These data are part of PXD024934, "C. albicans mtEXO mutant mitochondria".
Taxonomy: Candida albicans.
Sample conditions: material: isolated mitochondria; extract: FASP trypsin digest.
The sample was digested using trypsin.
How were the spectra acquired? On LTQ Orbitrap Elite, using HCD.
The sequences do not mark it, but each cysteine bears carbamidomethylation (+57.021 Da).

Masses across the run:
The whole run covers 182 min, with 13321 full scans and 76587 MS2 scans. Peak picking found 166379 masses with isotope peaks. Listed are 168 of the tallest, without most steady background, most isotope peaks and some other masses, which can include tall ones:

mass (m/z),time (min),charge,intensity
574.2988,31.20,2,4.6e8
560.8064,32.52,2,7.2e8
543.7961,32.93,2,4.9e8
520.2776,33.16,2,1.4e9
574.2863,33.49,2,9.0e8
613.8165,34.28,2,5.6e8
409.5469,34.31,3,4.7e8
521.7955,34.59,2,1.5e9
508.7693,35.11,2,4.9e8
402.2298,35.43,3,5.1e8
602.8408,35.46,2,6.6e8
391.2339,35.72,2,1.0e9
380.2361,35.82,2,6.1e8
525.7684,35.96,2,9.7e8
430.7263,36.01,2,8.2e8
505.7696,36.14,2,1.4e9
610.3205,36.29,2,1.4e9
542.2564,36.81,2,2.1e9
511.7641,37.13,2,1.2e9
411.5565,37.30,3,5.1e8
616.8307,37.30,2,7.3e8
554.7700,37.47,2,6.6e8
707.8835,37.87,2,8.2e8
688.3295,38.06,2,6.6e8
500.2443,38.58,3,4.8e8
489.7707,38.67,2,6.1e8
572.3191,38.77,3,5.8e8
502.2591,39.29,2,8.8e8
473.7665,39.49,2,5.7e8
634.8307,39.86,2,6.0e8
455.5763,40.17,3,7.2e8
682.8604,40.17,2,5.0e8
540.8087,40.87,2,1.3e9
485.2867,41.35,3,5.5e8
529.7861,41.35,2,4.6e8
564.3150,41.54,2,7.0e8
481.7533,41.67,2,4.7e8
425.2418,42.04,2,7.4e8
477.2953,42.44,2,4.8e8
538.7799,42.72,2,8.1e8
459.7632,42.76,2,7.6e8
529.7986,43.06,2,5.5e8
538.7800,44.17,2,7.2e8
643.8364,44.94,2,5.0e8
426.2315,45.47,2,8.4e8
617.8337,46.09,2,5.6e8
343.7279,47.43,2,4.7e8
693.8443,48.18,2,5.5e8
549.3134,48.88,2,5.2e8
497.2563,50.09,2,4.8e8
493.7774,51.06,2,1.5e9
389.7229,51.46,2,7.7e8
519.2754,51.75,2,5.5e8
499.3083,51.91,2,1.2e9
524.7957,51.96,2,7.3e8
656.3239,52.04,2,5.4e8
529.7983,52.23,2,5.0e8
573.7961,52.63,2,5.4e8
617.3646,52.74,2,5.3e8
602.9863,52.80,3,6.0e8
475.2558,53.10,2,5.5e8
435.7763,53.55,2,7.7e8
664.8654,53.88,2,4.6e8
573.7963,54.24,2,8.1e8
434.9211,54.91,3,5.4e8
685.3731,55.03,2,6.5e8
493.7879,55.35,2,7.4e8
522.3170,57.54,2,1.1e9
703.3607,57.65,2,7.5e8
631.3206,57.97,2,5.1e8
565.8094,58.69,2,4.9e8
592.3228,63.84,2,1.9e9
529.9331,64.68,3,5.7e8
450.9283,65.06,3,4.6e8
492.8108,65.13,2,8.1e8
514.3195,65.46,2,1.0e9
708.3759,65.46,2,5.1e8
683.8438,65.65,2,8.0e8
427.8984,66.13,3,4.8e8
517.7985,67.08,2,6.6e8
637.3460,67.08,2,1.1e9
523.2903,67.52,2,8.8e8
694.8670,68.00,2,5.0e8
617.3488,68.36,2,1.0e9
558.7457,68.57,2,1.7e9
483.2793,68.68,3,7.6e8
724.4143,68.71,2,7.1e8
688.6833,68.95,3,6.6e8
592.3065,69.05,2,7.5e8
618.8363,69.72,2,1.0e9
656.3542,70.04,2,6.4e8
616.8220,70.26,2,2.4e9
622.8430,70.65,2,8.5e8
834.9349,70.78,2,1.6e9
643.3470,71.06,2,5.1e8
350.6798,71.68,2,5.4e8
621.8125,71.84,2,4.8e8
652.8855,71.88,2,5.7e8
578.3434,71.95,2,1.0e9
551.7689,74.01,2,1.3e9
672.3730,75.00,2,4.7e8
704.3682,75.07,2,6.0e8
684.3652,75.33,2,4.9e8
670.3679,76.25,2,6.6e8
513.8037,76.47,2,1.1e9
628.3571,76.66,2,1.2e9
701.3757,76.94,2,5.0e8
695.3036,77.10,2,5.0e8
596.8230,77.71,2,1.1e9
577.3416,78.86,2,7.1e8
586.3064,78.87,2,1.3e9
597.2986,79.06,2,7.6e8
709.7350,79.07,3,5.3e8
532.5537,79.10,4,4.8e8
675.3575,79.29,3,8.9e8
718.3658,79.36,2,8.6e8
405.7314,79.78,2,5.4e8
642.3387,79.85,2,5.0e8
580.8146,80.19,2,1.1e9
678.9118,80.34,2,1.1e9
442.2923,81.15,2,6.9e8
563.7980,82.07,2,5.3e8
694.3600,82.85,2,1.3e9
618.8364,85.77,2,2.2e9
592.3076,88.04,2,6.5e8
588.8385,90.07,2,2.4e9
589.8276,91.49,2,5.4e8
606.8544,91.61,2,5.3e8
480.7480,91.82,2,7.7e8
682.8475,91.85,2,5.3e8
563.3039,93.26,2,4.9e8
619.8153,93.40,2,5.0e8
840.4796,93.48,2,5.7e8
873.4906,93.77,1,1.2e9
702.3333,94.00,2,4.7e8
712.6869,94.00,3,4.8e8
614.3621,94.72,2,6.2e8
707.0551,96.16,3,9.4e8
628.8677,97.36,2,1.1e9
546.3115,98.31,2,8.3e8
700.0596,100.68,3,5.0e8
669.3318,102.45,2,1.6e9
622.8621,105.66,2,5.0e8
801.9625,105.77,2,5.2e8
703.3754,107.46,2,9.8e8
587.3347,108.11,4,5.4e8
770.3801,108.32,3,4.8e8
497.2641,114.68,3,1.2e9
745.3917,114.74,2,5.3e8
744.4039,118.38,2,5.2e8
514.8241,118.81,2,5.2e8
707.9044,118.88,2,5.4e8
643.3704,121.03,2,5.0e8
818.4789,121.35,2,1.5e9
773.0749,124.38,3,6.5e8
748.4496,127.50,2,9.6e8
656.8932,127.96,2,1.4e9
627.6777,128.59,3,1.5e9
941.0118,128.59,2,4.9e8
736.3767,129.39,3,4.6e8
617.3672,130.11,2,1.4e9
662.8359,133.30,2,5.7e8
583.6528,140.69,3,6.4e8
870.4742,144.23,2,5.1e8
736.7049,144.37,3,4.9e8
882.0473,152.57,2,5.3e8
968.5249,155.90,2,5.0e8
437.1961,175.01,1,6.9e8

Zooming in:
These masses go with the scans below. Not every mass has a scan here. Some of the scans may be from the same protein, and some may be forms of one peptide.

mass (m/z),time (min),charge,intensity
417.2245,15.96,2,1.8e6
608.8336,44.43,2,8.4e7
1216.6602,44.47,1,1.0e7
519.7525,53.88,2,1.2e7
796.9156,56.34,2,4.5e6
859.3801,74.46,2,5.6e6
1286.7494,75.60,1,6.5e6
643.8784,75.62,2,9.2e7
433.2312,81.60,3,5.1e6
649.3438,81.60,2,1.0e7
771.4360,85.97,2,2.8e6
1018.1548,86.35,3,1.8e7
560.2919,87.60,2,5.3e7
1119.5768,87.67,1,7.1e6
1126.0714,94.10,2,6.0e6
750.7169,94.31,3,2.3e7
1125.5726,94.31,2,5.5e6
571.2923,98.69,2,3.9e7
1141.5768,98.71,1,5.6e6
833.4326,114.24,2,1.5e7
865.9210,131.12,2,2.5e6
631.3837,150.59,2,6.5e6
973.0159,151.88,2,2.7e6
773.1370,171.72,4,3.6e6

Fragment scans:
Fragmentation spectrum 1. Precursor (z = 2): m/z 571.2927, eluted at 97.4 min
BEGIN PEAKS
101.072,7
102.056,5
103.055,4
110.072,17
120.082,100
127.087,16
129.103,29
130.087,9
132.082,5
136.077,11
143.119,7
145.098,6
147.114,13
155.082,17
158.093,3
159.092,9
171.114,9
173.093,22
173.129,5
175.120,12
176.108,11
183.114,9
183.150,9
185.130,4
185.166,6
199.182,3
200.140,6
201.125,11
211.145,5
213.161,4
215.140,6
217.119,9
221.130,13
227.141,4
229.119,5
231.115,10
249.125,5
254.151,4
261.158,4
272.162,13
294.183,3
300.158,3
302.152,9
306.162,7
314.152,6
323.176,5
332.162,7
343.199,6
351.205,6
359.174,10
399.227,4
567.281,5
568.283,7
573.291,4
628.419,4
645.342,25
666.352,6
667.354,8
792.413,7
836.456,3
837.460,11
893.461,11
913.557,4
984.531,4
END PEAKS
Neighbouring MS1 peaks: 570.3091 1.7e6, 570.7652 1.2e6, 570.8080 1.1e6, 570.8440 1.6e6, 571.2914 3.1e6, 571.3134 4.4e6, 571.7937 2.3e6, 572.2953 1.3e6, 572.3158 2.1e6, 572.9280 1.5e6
Sequence: FTTFPIEMR, probability 99%
Protein: Large ribosomal subunit protein mL40 (CAALFM_C108520CA, Q59QC1)
Peak labels: 102.056 -> imm. E, 120.082 -> imm. F, 158.093 -> y1-NH3, 175.120 -> y1, 221.130 -> a2, 231.115 -> b2-H2O, 249.125 -> b2, 306.162 -> y2, 323.176 -> y5^2+, 332.162 -> b3-H2O, 645.342 -> y5, 792.413 -> y6, 893.461 -> y7

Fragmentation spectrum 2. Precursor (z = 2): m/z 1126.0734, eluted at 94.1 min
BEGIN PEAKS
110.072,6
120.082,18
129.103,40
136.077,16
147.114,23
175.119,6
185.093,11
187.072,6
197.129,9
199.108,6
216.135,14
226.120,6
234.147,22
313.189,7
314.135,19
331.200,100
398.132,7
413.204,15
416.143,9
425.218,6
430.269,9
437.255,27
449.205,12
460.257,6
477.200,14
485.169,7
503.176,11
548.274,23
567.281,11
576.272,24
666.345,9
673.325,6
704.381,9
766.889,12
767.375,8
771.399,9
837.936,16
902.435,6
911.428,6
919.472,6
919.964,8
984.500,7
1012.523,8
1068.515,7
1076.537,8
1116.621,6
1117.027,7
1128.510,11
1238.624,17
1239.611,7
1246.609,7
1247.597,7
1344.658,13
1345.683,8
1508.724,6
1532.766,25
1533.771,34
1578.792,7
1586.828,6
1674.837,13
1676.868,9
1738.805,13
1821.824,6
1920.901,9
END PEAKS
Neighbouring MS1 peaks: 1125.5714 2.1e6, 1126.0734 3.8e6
Sequence: VPTDYPPNKPWTYNFVPSK at M+1, probability 98%
Protein: Large ribosomal subunit protein mL40 (CAALFM_C108520CA, Q59QC1)
Peak labels: 120.082 -> imm. F, 129.103 -> y1-H2O, 136.077 -> imm. Y, 147.114 -> y1, 197.129 -> b2, 216.135 -> y2-H2O, 234.147 -> y2, 313.189 -> y3-H2O, 314.135 -> internal PTD, 331.200 -> y3, 413.204 -> b4, 430.269 -> y4, 437.255 -> internal PPNK, 477.200 -> internal PTDY, 548.274 -> a5, 576.272 -> b5, 673.325 -> b6, 837.936 -> y14^2+, 902.435 -> b15-NH3^2+, 919.472 -> y15^2+, 1012.523 -> b9, 1238.624 -> y10

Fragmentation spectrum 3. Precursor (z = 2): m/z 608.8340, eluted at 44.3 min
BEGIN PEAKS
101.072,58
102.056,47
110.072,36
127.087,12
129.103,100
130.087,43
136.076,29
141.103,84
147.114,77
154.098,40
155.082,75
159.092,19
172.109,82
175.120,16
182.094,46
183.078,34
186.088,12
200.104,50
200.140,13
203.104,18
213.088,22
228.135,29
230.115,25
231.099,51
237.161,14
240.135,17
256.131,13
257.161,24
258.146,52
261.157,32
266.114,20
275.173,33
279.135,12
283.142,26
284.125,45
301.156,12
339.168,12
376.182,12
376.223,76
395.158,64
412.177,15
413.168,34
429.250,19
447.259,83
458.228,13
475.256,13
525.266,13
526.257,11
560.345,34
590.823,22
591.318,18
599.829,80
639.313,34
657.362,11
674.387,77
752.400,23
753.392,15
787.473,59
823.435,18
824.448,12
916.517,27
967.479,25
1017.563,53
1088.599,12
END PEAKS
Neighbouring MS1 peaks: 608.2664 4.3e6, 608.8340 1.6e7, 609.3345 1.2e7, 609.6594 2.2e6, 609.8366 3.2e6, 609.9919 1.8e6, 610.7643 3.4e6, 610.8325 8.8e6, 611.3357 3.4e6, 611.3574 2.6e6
Sequence: QATELNIATQK, probability 99%
Protein: Large ribosomal subunit protein mL40 (CAALFM_C108520CA, Q59QC1)
Peak labels: 101.072 -> a1, 102.056 -> imm. E, 129.103 -> y1-H2O, 130.087 -> y1-NH3, 147.114 -> y1, 172.109 -> a2, 182.094 -> b2-H2O, 183.078 -> b2-NH3, 200.104 -> b2, 200.140 -> internal LN-CO, 203.104 -> internal TE-CO, 213.088 -> internal TE-H2O, 228.135 -> internal LN, 230.115 -> internal TQ, 231.099 -> internal TE, 257.161 -> y2-H2O, 258.146 -> y2-NH3, 275.173 -> y2, 283.142 -> b3-H2O, 284.125 -> b3-NH3, 301.156 -> b3, 376.223 -> y3, 413.168 -> b4-NH3, 429.250 -> y4-H2O, 447.259 -> y4, 458.228 -> internal TELN, 525.266 -> b5-H2O, 526.257 -> b5-NH3, 560.345 -> y5, 599.829 -> precursor-H2O^2+, 639.313 -> b6-H2O, 657.362 -> y6-NH3, 674.387 -> y6, 752.400 -> b7-H2O, 787.473 -> y7, 823.435 -> b8-H2O, 916.517 -> y8, 1017.563 -> y9, 1088.599 -> y10

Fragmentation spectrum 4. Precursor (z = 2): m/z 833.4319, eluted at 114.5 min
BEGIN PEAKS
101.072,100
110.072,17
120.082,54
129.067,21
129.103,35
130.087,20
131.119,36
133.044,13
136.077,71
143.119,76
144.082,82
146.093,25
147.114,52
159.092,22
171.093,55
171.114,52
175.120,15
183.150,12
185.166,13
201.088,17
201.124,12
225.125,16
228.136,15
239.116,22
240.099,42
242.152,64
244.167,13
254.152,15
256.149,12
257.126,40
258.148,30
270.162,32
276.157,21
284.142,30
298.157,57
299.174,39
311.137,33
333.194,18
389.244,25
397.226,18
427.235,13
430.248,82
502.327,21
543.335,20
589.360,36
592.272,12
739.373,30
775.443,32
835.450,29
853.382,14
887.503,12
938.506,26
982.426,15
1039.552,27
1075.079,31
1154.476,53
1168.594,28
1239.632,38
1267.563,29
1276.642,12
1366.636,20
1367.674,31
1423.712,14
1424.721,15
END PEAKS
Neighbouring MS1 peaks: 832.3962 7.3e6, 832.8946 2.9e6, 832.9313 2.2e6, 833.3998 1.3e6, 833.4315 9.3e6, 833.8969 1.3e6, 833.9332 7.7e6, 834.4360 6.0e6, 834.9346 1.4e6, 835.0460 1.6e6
Sequence: AVQQAETYWSLLEK, probability 99%
Protein: Protein PBDC1 homolog (CAALFM_CR09240CA, A0A1D8PTY0)
Peak labels: 101.072 -> imm. Q, 129.103 -> y1-H2O, 130.087 -> y1-NH3, 136.077 -> imm. Y, 143.119 -> a2, 147.114 -> y1, 159.092 -> imm. W, 171.114 -> b2, 258.148 -> y2-H2O, 276.157 -> y2, 299.174 -> b3, 389.244 -> y3, 427.235 -> b4, 502.327 -> y4, 589.360 -> y5, 739.373 -> y12-H2O^2+, 775.443 -> y6, 938.506 -> y7, 1039.552 -> y8, 1168.594 -> y9, 1239.632 -> y10

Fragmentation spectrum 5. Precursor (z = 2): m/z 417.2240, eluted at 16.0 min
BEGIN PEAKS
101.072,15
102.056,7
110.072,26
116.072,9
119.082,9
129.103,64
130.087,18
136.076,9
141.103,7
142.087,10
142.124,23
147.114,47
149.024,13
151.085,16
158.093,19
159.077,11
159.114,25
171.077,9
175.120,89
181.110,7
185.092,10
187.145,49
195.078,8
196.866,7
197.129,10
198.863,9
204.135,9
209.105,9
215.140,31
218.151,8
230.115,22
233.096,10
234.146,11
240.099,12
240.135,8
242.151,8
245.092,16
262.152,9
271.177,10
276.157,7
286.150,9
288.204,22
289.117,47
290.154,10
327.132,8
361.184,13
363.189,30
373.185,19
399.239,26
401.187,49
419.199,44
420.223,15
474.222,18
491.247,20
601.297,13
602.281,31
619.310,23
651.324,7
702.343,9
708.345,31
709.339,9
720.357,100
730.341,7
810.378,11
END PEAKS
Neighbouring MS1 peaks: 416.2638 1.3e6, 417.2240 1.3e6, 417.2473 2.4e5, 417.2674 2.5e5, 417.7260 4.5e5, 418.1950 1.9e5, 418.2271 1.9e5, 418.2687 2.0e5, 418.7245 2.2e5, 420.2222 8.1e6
Sequence: ITQQSEK, probability 99%
Protein: Large ribosomal subunit protein mL40 (CAALFM_C108520CA, Q59QC1)
Peak labels: 101.072 -> imm. Q, 102.056 -> imm. E, 129.103 -> y1-H2O, 130.087 -> y1-NH3, 147.114 -> y1, 187.145 -> a2, 197.129 -> b2-H2O, 215.140 -> b2, 276.157 -> y2, 363.189 -> y3, 474.222 -> y4-NH3, 491.247 -> y4, 601.297 -> y5-H2O, 602.281 -> y5-NH3, 619.310 -> y5, 702.343 -> y6-H2O, 720.357 -> y6

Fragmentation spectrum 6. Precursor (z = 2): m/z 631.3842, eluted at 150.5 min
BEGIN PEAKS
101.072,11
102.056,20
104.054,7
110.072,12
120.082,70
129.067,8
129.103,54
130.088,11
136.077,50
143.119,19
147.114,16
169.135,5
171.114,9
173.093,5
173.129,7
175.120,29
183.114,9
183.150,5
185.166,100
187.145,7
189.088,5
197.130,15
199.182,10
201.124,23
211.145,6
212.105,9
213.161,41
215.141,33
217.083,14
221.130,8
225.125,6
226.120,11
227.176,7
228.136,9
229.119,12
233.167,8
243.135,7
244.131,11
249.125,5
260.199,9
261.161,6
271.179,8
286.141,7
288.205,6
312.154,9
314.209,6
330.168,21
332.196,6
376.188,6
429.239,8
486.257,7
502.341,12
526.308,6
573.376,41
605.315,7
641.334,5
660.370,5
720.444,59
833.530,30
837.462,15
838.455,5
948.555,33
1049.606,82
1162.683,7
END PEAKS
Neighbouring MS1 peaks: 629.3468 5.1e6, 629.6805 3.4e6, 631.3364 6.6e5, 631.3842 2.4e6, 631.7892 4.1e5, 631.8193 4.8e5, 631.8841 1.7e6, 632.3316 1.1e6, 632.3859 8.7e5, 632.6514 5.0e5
Sequence: VLTDLFATIIR, probability 99%
Protein: Metalloendopeptidase (STE23, A0A1D8PQ06)
Peak labels: 120.082 -> imm. F, 173.093 -> internal AT, 175.120 -> y1, 185.166 -> a2, 187.145 -> internal LT-CO, 189.088 -> internal TD-CO, 197.130 -> internal LT-H2O, 199.182 -> internal II-CO, 201.124 -> internal DL-CO, 213.161 -> b2, 215.141 -> internal LT, 217.083 -> internal TD, 227.176 -> internal II, 229.119 -> internal DL, 233.167 -> internal LF-CO, 261.161 -> internal LF, 271.179 -> y2-NH3, 288.205 -> y2, 314.209 -> b3, 330.168 -> internal LTD, 376.188 -> internal DLF, 429.239 -> b4, 502.341 -> y4, 573.376 -> y5, 720.444 -> y6, 833.530 -> y7, 948.555 -> y8, 1049.606 -> y9, 1162.683 -> y10

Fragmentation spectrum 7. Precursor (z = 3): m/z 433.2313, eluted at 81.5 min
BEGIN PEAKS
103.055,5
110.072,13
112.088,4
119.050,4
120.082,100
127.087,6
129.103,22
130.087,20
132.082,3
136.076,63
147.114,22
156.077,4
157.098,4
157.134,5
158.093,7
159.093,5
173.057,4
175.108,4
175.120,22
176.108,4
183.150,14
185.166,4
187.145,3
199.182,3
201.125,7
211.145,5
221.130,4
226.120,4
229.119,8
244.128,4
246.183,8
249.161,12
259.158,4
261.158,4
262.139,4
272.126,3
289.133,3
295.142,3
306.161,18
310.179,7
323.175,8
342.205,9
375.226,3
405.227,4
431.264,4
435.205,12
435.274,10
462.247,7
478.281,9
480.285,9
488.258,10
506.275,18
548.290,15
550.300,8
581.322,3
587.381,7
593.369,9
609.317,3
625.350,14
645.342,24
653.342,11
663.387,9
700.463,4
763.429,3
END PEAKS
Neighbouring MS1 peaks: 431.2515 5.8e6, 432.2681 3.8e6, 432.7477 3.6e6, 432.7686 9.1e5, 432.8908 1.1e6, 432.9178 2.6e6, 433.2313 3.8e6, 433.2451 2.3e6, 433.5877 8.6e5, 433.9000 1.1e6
Against scan 1, this peptide measures about 156.10 Da heavier. Recurring here: that scan's y1, y2, y5 and y5^2+. Shifted by that mass: that scan's b2 to 405.227 (b3 here).
Sequence: RFTTFPIEMR, probability 99%
Protein: Large ribosomal subunit protein mL40 (CAALFM_C108520CA, Q59QC1)
Peak labels: 112.088 -> imm. R-NH3, 120.082 -> imm. F, 158.093 -> y1-NH3, 175.120 -> y1, 289.133 -> y2-NH3, 306.161 -> y2, 323.175 -> y5^2+, 405.227 -> b3, 435.205 -> y3, 478.281 -> a4, 506.275 -> b4, 548.290 -> y4, 625.350 -> a5, 645.342 -> y5, 653.342 -> b5

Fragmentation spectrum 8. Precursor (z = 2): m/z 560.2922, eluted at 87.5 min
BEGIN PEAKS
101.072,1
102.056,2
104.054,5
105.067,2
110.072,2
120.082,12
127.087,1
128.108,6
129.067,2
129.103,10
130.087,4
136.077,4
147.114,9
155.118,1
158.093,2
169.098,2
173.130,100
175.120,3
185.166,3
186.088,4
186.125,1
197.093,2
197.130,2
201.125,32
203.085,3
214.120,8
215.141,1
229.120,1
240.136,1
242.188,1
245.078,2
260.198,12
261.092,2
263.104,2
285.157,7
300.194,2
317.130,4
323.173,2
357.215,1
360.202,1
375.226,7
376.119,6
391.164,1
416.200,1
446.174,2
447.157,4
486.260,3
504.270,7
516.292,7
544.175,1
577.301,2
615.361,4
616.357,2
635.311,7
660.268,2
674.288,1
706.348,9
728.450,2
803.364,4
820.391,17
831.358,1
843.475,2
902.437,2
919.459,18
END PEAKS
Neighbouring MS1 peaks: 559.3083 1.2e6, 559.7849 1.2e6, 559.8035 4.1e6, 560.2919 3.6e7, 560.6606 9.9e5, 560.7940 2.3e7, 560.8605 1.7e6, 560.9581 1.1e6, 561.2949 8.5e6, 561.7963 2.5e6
Sequence: SIVNAMEDLK, probability 99%
Protein: Large ribosomal subunit protein mL40 (CAALFM_C108520CA, Q59QC1)
Peak labels: 102.056 -> imm. E, 104.054 -> imm. M, 129.103 -> y1-H2O, 130.087 -> y1-NH3, 147.114 -> y1, 158.093 -> internal NA-CO, 173.130 -> a2, 186.088 -> internal NA, 186.125 -> internal VN-CO, 201.125 -> b2, 203.085 -> internal AM, 214.120 -> internal VN, 229.120 -> internal DL, 242.188 -> y2-H2O, 245.078 -> internal ED, 260.198 -> y2, 261.092 -> internal ME, 285.157 -> internal VNA, 300.194 -> b3, 317.130 -> internal NAM, 357.215 -> y3-H2O, 375.226 -> y3, 376.119 -> internal MED, 416.200 -> internal VNAM, 446.174 -> internal NAME, 447.157 -> internal AMED, 486.260 -> y4-H2O, 504.270 -> y4, 635.311 -> y5, 706.348 -> y6, 803.364 -> y7-NH3, 820.391 -> y7, 902.437 -> y8-NH3, 919.459 -> y8
Probable co-eluting peptide: GAFDLVGVANR (2+), giving 129.067 -> b2, 175.120 -> y1, 360.202 -> y3, 391.164 -> b4, 516.292 -> y5, 615.361 -> y6, 728.450 -> y7, 843.475 -> y8

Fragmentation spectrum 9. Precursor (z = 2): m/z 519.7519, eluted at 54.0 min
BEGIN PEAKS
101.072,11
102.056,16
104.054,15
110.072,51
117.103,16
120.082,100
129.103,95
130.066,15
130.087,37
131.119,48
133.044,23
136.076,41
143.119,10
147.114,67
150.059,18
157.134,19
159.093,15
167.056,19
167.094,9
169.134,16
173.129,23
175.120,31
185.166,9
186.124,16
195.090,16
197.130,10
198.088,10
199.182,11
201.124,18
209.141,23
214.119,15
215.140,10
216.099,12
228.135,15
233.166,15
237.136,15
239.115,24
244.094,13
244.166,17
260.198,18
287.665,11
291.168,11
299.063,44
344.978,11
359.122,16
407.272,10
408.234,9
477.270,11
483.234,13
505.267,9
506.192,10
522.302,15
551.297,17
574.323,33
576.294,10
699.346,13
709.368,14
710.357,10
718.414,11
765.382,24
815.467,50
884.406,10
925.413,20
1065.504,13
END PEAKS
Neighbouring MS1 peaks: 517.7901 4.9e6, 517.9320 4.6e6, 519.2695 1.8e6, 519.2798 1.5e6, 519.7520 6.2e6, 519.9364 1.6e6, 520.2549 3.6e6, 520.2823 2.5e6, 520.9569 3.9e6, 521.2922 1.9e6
Sequence: LCNEDFIK, probability 99%
Protein: Large ribosomal subunit protein mL40 (CAALFM_C108520CA, Q59QC1)
Peak labels: 102.056 -> imm. E, 120.082 -> imm. F, 129.103 -> y1-H2O, 130.087 -> y1-NH3, 133.044 -> imm. C(cam), 147.114 -> y1, 260.198 -> y2, 359.122 -> internal NED, 407.272 -> y3, 505.267 -> y4-NH3, 506.192 -> internal NEDF, 765.382 -> y6, 925.413 -> y7
Probable co-eluting peptide: DRPNWGTGVPSSGVK (3+), giving 477.270 -> y5, 483.234 -> b4, 574.323 -> y6, 884.406 -> b8

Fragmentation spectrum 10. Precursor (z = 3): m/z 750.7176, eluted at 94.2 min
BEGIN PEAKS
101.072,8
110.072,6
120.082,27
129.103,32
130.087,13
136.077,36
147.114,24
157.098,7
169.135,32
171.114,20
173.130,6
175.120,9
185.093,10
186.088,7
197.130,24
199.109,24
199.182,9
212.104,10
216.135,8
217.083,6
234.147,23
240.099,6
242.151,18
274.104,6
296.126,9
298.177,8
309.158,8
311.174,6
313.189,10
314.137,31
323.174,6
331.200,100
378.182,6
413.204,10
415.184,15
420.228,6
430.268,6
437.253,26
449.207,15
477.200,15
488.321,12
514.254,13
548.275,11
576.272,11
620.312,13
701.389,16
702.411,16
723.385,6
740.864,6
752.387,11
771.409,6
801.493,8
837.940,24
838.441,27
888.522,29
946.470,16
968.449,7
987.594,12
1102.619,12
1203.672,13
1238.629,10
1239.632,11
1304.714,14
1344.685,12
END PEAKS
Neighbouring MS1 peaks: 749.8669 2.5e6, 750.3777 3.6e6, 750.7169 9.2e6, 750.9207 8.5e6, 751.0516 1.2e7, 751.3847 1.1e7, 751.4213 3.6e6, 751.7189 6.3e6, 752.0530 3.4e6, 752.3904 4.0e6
Sequence: VPTDYPPNKPWTYNFVPSK, probability 99%
Protein: Large ribosomal subunit protein mL40 (CAALFM_C108520CA, Q59QC1)
Peak labels: 120.082 -> imm. F, 129.103 -> y1-H2O, 130.087 -> y1-NH3, 136.077 -> imm. Y, 147.114 -> y1, 157.098 -> y3-H2O^2+, 169.135 -> a2, 197.130 -> b2, 216.135 -> y2-H2O, 234.147 -> y2, 296.126 -> internal PTD-H2O, 298.177 -> b3, 309.158 -> internal PPN, 313.189 -> y3-H2O, 314.137 -> internal PTD, 331.200 -> y3, 413.204 -> b4, 430.268 -> y4, 437.253 -> internal PPNK, 477.200 -> internal PTDY, 548.275 -> a5, 576.272 -> b5, 837.940 -> y14^2+, 838.441 -> y14^2+ M+1, 1238.629 -> y10, 1239.632 -> y10 M+1

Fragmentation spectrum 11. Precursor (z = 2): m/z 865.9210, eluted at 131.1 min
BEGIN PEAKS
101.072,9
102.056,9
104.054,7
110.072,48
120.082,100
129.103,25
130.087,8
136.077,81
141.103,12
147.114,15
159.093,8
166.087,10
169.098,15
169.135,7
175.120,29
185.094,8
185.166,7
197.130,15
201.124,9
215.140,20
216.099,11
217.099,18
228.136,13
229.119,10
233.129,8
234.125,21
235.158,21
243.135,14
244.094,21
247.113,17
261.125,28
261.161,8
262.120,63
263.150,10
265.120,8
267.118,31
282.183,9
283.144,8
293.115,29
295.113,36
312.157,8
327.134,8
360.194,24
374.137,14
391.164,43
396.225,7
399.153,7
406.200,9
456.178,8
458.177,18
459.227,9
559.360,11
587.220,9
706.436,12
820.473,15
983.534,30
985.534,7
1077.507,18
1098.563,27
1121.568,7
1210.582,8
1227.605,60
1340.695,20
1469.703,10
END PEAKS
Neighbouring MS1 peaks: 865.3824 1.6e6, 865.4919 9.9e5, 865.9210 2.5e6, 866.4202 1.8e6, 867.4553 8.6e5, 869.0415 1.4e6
Sequence: FNEIEDYNFGTLLR, probability 90%
Protein: Protein PBDC1 homolog (CAALFM_CR09240CA, A0A1D8PTY0)
Peak labels: 102.056 -> imm. E, 120.082 -> imm. F, 136.077 -> imm. Y, 175.120 -> y1, 197.130 -> internal TL-H2O, 215.140 -> internal TL, 216.099 -> internal NE-CO, 234.125 -> a2, 243.135 -> internal EI, 244.094 -> internal NE, 262.120 -> b2, 374.137 -> b3-NH3, 391.164 -> b3, 559.360 -> y5, 706.436 -> y6, 820.473 -> y7, 983.534 -> y8, 1098.563 -> y9, 1210.582 -> y10-NH3, 1227.605 -> y10, 1340.695 -> y11

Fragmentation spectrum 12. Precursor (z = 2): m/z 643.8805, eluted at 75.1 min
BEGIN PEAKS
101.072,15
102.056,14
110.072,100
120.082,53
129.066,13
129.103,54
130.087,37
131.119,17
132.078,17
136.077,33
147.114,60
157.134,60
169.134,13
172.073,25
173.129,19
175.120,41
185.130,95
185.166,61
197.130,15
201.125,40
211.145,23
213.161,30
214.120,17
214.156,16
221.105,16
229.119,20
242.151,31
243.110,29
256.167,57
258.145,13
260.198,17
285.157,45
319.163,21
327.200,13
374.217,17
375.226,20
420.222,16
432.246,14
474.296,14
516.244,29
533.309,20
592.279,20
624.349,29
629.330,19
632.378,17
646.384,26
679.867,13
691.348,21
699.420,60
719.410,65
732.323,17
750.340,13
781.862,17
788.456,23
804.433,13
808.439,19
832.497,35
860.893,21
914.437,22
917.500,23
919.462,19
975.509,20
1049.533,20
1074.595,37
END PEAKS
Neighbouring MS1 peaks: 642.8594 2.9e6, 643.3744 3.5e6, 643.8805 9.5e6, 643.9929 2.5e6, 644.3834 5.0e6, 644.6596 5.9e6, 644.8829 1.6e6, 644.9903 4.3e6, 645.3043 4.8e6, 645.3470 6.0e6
Sequence: IVNQLSVLSASR, probability 99%
Protein: Large ribosomal subunit protein mL40 (CAALFM_C108520CA, Q59QC1)
Peak labels: 101.072 -> imm. Q, 175.120 -> y1, 185.166 -> a2, 213.161 -> b2, 327.200 -> b3, 420.222 -> y4, 533.309 -> y5, 632.378 -> y6, 719.410 -> y7, 832.497 -> y8, 1074.595 -> y10
Probable co-eluting peptide: RTEELNGNVDIVCIGDK (3+), giving 147.114 -> y1, 319.163 -> y3, 432.246 -> y4, 516.244 -> b4, 592.279 -> y5, 629.330 -> b5, 691.348 -> y6, 804.433 -> y7, 914.437 -> b8, 919.462 -> y8

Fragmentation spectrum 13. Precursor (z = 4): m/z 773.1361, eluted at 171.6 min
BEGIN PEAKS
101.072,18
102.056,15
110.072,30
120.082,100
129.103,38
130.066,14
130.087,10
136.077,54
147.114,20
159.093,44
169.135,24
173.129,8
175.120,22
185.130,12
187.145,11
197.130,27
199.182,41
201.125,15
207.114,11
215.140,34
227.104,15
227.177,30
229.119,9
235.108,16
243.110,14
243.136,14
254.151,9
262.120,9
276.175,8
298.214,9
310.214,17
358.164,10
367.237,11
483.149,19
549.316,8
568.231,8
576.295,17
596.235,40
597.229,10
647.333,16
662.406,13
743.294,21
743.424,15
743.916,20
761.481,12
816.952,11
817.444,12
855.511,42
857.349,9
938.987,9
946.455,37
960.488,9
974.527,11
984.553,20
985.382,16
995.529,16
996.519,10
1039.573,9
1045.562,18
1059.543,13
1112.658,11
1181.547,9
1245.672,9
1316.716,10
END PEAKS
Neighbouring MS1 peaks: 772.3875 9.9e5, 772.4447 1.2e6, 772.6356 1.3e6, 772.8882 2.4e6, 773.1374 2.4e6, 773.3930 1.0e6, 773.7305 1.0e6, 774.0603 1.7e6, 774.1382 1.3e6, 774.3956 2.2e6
Sequence: HDDDIFNQLLEDFPEFKEPSNVAVIR at M+2, probability 85%; alternatively none of these, probability 15%
Protein: Protein PBDC1 homolog (CAALFM_CR09240CA, A0A1D8PTY0)
Peak labels: 101.072 -> imm. Q, 102.056 -> imm. E, 110.072 -> imm. H, 120.082 -> imm. F, 175.120 -> y1, 358.164 -> internal LED, 483.149 -> b4, 596.235 -> b5, 743.294 -> b6, 743.424 -> y13^2+, 816.952 -> y14^2+, 855.511 -> y8, 857.349 -> b7, 938.987 -> y16^2+, 984.553 -> y9, 995.529 -> y17^2+, 1112.658 -> y10

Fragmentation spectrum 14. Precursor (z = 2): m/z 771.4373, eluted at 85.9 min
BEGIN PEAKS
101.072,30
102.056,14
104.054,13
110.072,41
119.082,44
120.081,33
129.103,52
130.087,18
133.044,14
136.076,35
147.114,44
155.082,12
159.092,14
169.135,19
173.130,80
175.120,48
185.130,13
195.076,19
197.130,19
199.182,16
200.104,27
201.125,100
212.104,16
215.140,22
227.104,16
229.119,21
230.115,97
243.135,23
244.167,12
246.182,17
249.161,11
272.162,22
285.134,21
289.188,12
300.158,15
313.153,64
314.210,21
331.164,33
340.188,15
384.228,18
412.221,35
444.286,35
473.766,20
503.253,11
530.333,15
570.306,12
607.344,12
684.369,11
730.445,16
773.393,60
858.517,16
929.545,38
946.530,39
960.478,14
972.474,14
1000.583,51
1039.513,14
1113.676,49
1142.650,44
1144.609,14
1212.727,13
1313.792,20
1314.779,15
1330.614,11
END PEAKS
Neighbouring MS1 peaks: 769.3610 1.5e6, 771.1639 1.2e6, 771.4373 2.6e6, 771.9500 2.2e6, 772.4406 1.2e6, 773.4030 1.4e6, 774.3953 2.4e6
Sequence: SIAQPVPEIYPTVK, probability 99%
Protein: Metalloendopeptidase (STE23, A0A1D8PQ06)
Peak labels: 101.072 -> imm. Q, 102.056 -> imm. E, 129.103 -> y1-H2O, 130.087 -> y1-NH3, 136.076 -> imm. Y, 147.114 -> y1, 173.130 -> a2, 201.125 -> b2, 244.167 -> a3, 246.182 -> y2, 272.162 -> b3, 340.188 -> internal PEI, 444.286 -> y4, 473.766 -> y8^2+, 503.253 -> internal PEIY, 607.344 -> y5, 946.530 -> y8, 1142.650 -> y10

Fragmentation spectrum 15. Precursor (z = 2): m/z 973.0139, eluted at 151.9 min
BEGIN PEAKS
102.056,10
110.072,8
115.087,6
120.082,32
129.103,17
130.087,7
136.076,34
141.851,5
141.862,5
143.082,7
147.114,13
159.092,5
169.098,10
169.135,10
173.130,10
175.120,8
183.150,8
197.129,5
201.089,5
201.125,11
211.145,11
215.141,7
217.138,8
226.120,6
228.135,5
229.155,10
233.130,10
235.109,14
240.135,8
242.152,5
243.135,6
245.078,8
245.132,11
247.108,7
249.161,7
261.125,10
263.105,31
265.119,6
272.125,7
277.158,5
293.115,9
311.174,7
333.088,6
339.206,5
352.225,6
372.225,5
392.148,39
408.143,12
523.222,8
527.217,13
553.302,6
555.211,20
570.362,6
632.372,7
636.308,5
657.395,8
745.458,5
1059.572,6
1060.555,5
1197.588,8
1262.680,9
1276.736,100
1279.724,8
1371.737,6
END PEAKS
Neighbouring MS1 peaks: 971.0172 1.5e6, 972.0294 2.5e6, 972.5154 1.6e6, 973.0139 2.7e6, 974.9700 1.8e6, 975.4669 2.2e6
Sequence: FDEYIPASYLLSSAIVR at M+1, probability 90%
Protein: Metalloendopeptidase (STE23, A0A1D8PQ06)
Peak labels: 102.056 -> imm. E, 120.082 -> imm. F, 136.076 -> imm. Y, 169.098 -> internal PA, 173.130 -> internal LS-CO, 175.120 -> y1, 183.150 -> internal IP-CO, 201.125 -> internal LS, 211.145 -> internal IP, 235.109 -> a2, 245.078 -> internal DE, 249.161 -> internal YI-CO, 263.105 -> b2, 265.119 -> internal EY-CO, 277.158 -> internal YI, 293.115 -> internal EY, 392.148 -> b3, 408.143 -> internal DEY, 527.217 -> a4, 555.211 -> b4, 632.372 -> y6, 745.458 -> y7, 1276.736 -> y12

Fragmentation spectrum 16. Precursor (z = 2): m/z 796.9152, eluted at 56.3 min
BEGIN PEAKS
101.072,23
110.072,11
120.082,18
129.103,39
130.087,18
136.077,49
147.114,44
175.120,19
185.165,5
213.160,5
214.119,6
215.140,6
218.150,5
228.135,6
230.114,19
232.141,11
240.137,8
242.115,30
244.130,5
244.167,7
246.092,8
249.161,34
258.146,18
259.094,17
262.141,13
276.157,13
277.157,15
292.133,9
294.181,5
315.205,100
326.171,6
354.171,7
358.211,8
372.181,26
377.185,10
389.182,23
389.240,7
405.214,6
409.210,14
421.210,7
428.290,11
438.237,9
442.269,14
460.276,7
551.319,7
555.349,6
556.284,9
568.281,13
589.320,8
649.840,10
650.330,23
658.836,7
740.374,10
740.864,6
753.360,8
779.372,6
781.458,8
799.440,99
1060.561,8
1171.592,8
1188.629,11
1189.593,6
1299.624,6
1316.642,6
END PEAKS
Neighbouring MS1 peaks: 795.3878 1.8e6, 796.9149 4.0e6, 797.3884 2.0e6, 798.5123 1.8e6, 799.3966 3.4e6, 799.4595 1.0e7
Sequence: LYQQDDKIEALEK, probability 99%
Protein: Metalloendopeptidase (STE23, A0A1D8PQ06)
Peak labels: 101.072 -> imm. Q, 129.103 -> y1-H2O, 130.087 -> y1-NH3, 136.077 -> imm. Y, 147.114 -> y1, 249.161 -> a2, 258.146 -> y2-H2O, 276.157 -> y2, 277.157 -> b2, 389.240 -> y3, 405.214 -> b3, 442.269 -> y4-H2O, 460.276 -> y4, 589.320 -> y5, 649.840 -> y11-H2O^2+, 650.330 -> b11-H2O^2+, 658.836 -> y11^2+, 740.374 -> y12^2+, 1060.561 -> y9, 1171.592 -> y10-NH3, 1188.629 -> y10, 1299.624 -> y11-NH3

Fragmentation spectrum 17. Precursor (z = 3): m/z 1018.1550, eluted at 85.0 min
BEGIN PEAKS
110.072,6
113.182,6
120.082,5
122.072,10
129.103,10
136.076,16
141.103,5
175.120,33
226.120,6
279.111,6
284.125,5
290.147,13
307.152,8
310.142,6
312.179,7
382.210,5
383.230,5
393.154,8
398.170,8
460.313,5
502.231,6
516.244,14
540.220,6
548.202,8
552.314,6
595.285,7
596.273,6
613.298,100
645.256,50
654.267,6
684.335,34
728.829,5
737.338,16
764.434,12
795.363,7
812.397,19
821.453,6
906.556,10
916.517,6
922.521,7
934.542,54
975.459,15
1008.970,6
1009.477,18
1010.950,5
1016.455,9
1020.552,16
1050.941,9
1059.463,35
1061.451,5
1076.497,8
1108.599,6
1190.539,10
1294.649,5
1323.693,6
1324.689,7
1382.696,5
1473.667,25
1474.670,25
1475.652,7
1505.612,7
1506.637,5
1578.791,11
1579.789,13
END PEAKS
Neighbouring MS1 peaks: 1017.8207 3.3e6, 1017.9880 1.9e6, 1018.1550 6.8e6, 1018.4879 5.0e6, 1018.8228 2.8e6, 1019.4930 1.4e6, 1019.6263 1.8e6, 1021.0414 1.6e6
Sequence: unassigned

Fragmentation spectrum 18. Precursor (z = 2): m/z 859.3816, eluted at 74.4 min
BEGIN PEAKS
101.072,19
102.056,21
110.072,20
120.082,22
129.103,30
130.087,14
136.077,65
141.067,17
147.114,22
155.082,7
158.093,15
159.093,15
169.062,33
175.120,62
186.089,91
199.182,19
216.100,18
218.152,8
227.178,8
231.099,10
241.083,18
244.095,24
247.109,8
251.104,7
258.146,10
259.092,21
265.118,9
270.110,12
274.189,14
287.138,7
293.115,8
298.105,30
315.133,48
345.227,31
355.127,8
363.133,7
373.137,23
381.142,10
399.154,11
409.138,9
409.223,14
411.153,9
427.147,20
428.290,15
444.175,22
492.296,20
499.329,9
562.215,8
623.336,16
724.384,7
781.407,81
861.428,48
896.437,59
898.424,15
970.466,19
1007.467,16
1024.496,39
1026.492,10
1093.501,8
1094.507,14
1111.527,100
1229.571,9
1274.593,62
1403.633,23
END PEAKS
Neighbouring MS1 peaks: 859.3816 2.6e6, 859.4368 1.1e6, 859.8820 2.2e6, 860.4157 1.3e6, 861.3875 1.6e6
Sequence: ANEEYSQDGTMFAVR, probability 99%
Protein: Protein PBDC1 homolog (CAALFM_CR09240CA, A0A1D8PTY0)
Peak labels: 101.072 -> imm. Q, 102.056 -> imm. E, 120.082 -> imm. F, 136.077 -> imm. Y, 158.093 -> a2, 169.062 -> b2-NH3, 175.120 -> y1, 186.089 -> b2, 216.100 -> internal SQ, 231.099 -> internal EE-CO, 241.083 -> internal EE-H2O, 244.095 -> internal NE, 251.104 -> internal YS, 259.092 -> internal EE, 265.118 -> internal EY-CO, 274.189 -> y2, 287.138 -> a3, 293.115 -> internal EY, 298.105 -> b3-NH3, 315.133 -> b3, 345.227 -> y3, 355.127 -> internal NEE-H2O, 373.137 -> internal NEE, 427.147 -> b4-NH3, 444.175 -> b4, 492.296 -> y4, 623.336 -> y5, 724.384 -> y6, 781.407 -> y7, 896.437 -> y8, 1007.467 -> y9-NH3, 1024.496 -> y9, 1094.507 -> y10-NH3, 1111.527 -> y10, 1274.593 -> y11, 1403.633 -> y12

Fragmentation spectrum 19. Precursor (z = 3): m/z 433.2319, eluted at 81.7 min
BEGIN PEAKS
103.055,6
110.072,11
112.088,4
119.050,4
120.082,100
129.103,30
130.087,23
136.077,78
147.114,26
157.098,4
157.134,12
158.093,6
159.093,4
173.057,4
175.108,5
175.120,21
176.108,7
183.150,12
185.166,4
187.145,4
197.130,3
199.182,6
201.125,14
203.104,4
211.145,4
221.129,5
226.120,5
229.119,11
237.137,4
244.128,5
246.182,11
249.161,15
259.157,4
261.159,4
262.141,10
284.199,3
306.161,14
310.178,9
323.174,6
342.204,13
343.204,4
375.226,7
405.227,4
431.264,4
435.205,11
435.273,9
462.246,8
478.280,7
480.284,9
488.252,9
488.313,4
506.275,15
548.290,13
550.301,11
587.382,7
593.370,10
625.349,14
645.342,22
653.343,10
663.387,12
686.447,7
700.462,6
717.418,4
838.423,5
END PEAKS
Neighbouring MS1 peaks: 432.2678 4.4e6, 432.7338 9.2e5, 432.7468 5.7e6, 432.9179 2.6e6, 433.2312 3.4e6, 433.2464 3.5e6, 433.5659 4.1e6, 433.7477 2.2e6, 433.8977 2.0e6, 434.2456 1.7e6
The same precursor as scan 7 and at about the same time. Shared peaks include that scan's b4, b5, y1, y2, y3, y4, y5 and y5^2+.
Sequence: RFTTFPIEMR, probability 99%
Protein: Large ribosomal subunit protein mL40 (CAALFM_C108520CA, Q59QC1)
Peak labels: 112.088 -> imm. R-NH3, 120.082 -> imm. F, 158.093 -> y1-NH3, 175.120 -> y1, 306.161 -> y2, 323.174 -> y5^2+, 405.227 -> b3, 435.205 -> y3, 478.280 -> a4, 488.252 -> b8-NH3^2+, 506.275 -> b4, 548.290 -> y4, 625.349 -> a5, 645.342 -> y5, 653.343 -> b5

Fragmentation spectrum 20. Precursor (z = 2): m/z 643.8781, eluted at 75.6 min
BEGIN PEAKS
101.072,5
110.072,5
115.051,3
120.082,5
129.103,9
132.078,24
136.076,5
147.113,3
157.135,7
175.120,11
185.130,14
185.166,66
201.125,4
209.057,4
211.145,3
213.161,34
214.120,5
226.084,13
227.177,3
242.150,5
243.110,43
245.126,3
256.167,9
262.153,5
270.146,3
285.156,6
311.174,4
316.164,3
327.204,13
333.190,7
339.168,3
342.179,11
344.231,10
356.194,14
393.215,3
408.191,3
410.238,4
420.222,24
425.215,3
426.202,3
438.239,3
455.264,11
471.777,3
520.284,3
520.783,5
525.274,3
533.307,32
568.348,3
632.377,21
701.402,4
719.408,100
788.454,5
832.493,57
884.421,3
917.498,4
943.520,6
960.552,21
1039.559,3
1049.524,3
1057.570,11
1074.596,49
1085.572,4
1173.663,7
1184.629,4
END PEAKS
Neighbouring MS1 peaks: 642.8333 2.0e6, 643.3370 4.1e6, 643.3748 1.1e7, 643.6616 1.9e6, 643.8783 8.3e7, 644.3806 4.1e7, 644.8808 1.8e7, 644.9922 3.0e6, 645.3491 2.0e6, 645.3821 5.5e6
The same precursor as scan 12. The peaks in common include that scan's b3, y1, y4, y5, y6, y7, y8 and y10.
Sequence: IVNQLSVLSASR, probability 99%
Protein: Large ribosomal subunit protein mL40 (CAALFM_C108520CA, Q59QC1)
Peak labels: 101.072 -> imm. Q, 175.120 -> y1, 185.166 -> a2, 201.125 -> internal LS, 213.161 -> b2, 214.120 -> internal VN, 242.150 -> internal QL, 243.110 -> internal NQ, 245.126 -> y2-NH3, 262.153 -> y2, 316.164 -> y3-NH3, 327.204 -> b3, 333.190 -> y3, 342.179 -> internal VNQ, 356.194 -> internal NQL, 420.222 -> y4, 438.239 -> b4-NH3, 455.264 -> b4, 471.777 -> y9-H2O^2+, 533.307 -> y5, 568.348 -> b5, 632.377 -> y6, 701.402 -> y7-H2O, 719.408 -> y7, 832.493 -> y8, 943.520 -> y9-NH3, 960.552 -> y9, 1057.570 -> y10-NH3, 1074.596 -> y10, 1173.663 -> y11

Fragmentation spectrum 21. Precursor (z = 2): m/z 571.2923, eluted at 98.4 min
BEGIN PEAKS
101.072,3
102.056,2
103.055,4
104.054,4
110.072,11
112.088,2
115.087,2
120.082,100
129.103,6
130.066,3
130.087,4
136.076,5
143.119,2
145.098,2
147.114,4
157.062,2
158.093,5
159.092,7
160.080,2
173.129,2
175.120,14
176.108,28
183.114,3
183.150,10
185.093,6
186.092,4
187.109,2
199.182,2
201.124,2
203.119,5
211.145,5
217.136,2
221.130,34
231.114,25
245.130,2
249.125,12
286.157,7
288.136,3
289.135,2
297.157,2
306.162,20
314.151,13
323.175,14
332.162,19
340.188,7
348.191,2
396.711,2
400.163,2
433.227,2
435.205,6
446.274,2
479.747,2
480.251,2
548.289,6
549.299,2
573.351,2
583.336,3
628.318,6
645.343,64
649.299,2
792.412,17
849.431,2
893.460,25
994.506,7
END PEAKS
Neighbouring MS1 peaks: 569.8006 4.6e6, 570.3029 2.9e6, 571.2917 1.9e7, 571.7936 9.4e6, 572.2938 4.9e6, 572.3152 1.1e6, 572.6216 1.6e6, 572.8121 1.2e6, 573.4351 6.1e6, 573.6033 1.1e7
Same precursor as scan 1. The peaks in common include scan 1's b2, y1, y2, y5, y5^2+, y6 and y7.
Sequence: FTTFPIEMR, probability 99%
Protein: Large ribosomal subunit protein mL40 (CAALFM_C108520CA, Q59QC1)
Peak labels: 102.056 -> imm. E, 104.054 -> imm. M, 112.088 -> imm. R-NH3, 120.082 -> imm. F, 158.093 -> y1-NH3, 175.120 -> y1, 183.150 -> internal PI-CO, 211.145 -> internal PI, 217.136 -> internal FP-CO, 221.130 -> a2, 231.114 -> b2-H2O, 245.130 -> internal FP, 249.125 -> b2, 289.135 -> y2-NH3, 306.162 -> y2, 323.175 -> y5^2+, 332.162 -> b3-H2O, 340.188 -> internal PIE, 396.711 -> y6^2+, 435.205 -> y3, 548.289 -> y4, 628.318 -> y5-NH3, 645.343 -> y5, 792.412 -> y6, 893.460 -> y7, 994.506 -> y8

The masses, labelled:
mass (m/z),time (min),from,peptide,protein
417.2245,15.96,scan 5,ITQQSEK,Large ribosomal subunit protein mL40 (Q59QC1)
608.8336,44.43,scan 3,QATELNIATQK,Large ribosomal subunit protein mL40 (Q59QC1)
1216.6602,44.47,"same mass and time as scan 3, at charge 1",QATELNIATQK,Large ribosomal subunit protein mL40 (Q59QC1)
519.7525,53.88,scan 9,LCNEDFIK,Large ribosomal subunit protein mL40 (Q59QC1)
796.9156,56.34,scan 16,LYQQDDKIEALEK,STE23
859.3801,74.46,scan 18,ANEEYSQDGTMFAVR,Protein PBDC1 homolog (A0A1D8PTY0)
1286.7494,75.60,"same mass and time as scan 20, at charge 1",IVNQLSVLSASR,Large ribosomal subunit protein mL40 (Q59QC1)
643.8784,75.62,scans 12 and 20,IVNQLSVLSASR,Large ribosomal subunit protein mL40 (Q59QC1)
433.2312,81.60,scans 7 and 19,RFTTFPIEMR,Large ribosomal subunit protein mL40 (Q59QC1)
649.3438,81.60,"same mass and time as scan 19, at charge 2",RFTTFPIEMR,Large ribosomal subunit protein mL40 (Q59QC1)
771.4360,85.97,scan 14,SIAQPVPEIYPTVK,STE23
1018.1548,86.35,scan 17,unlabelled,-
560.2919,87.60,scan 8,SIVNAMEDLK,Large ribosomal subunit protein mL40 (Q59QC1)
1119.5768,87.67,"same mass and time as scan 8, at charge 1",SIVNAMEDLK,Large ribosomal subunit protein mL40 (Q59QC1)
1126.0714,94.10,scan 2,VPTDYPPNKPWTYNFVPSK at M+1,Large ribosomal subunit protein mL40 (Q59QC1)
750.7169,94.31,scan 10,VPTDYPPNKPWTYNFVPSK,Large ribosomal subunit protein mL40 (Q59QC1)
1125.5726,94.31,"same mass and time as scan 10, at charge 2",VPTDYPPNKPWTYNFVPSK,Large ribosomal subunit protein mL40 (Q59QC1)
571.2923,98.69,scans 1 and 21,FTTFPIEMR,Large ribosomal subunit protein mL40 (Q59QC1)
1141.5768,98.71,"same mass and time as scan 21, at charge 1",FTTFPIEMR,Large ribosomal subunit protein mL40 (Q59QC1)
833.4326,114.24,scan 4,AVQQAETYWSLLEK,Protein PBDC1 homolog (A0A1D8PTY0)
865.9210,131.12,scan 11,FNEIEDYNFGTLLR,Protein PBDC1 homolog (A0A1D8PTY0)
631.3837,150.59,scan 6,VLTDLFATIIR,STE23
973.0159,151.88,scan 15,FDEYIPASYLLSSAIVR at M+1,STE23
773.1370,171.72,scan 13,HDDDIFNQLLEDFPEFKEPSNVAVIR at M+2,Protein PBDC1 homolog (A0A1D8PTY0)

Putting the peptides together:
- Scans 1, 2, 3, 5, 7, 8, 9, 10, 12, 19, 20 and 21: 8 peptides of Large ribosomal subunit protein mL40 (CAALFM_C108520CA, Q59QC1). These scans cover residues 24-46, 54-61, 77-83, 90-99 and 116-144 of its 147 residues.
- Scans 4, 11, 13 and 18: 4 peptides of Protein PBDC1 homolog (CAALFM_CR09240CA, A0A1D8PTY0). These scans cover residues 25-38, 49-74, 94-107 and 110-124 of its 147 residues.
- Scans 6, 14, 15 and 16: 4 peptides of Metalloendopeptidase (STE23, A0A1D8PQ06). These scans cover residues 432-448, 687-699, 805-815 and 1029-1042 of its 1077 residues.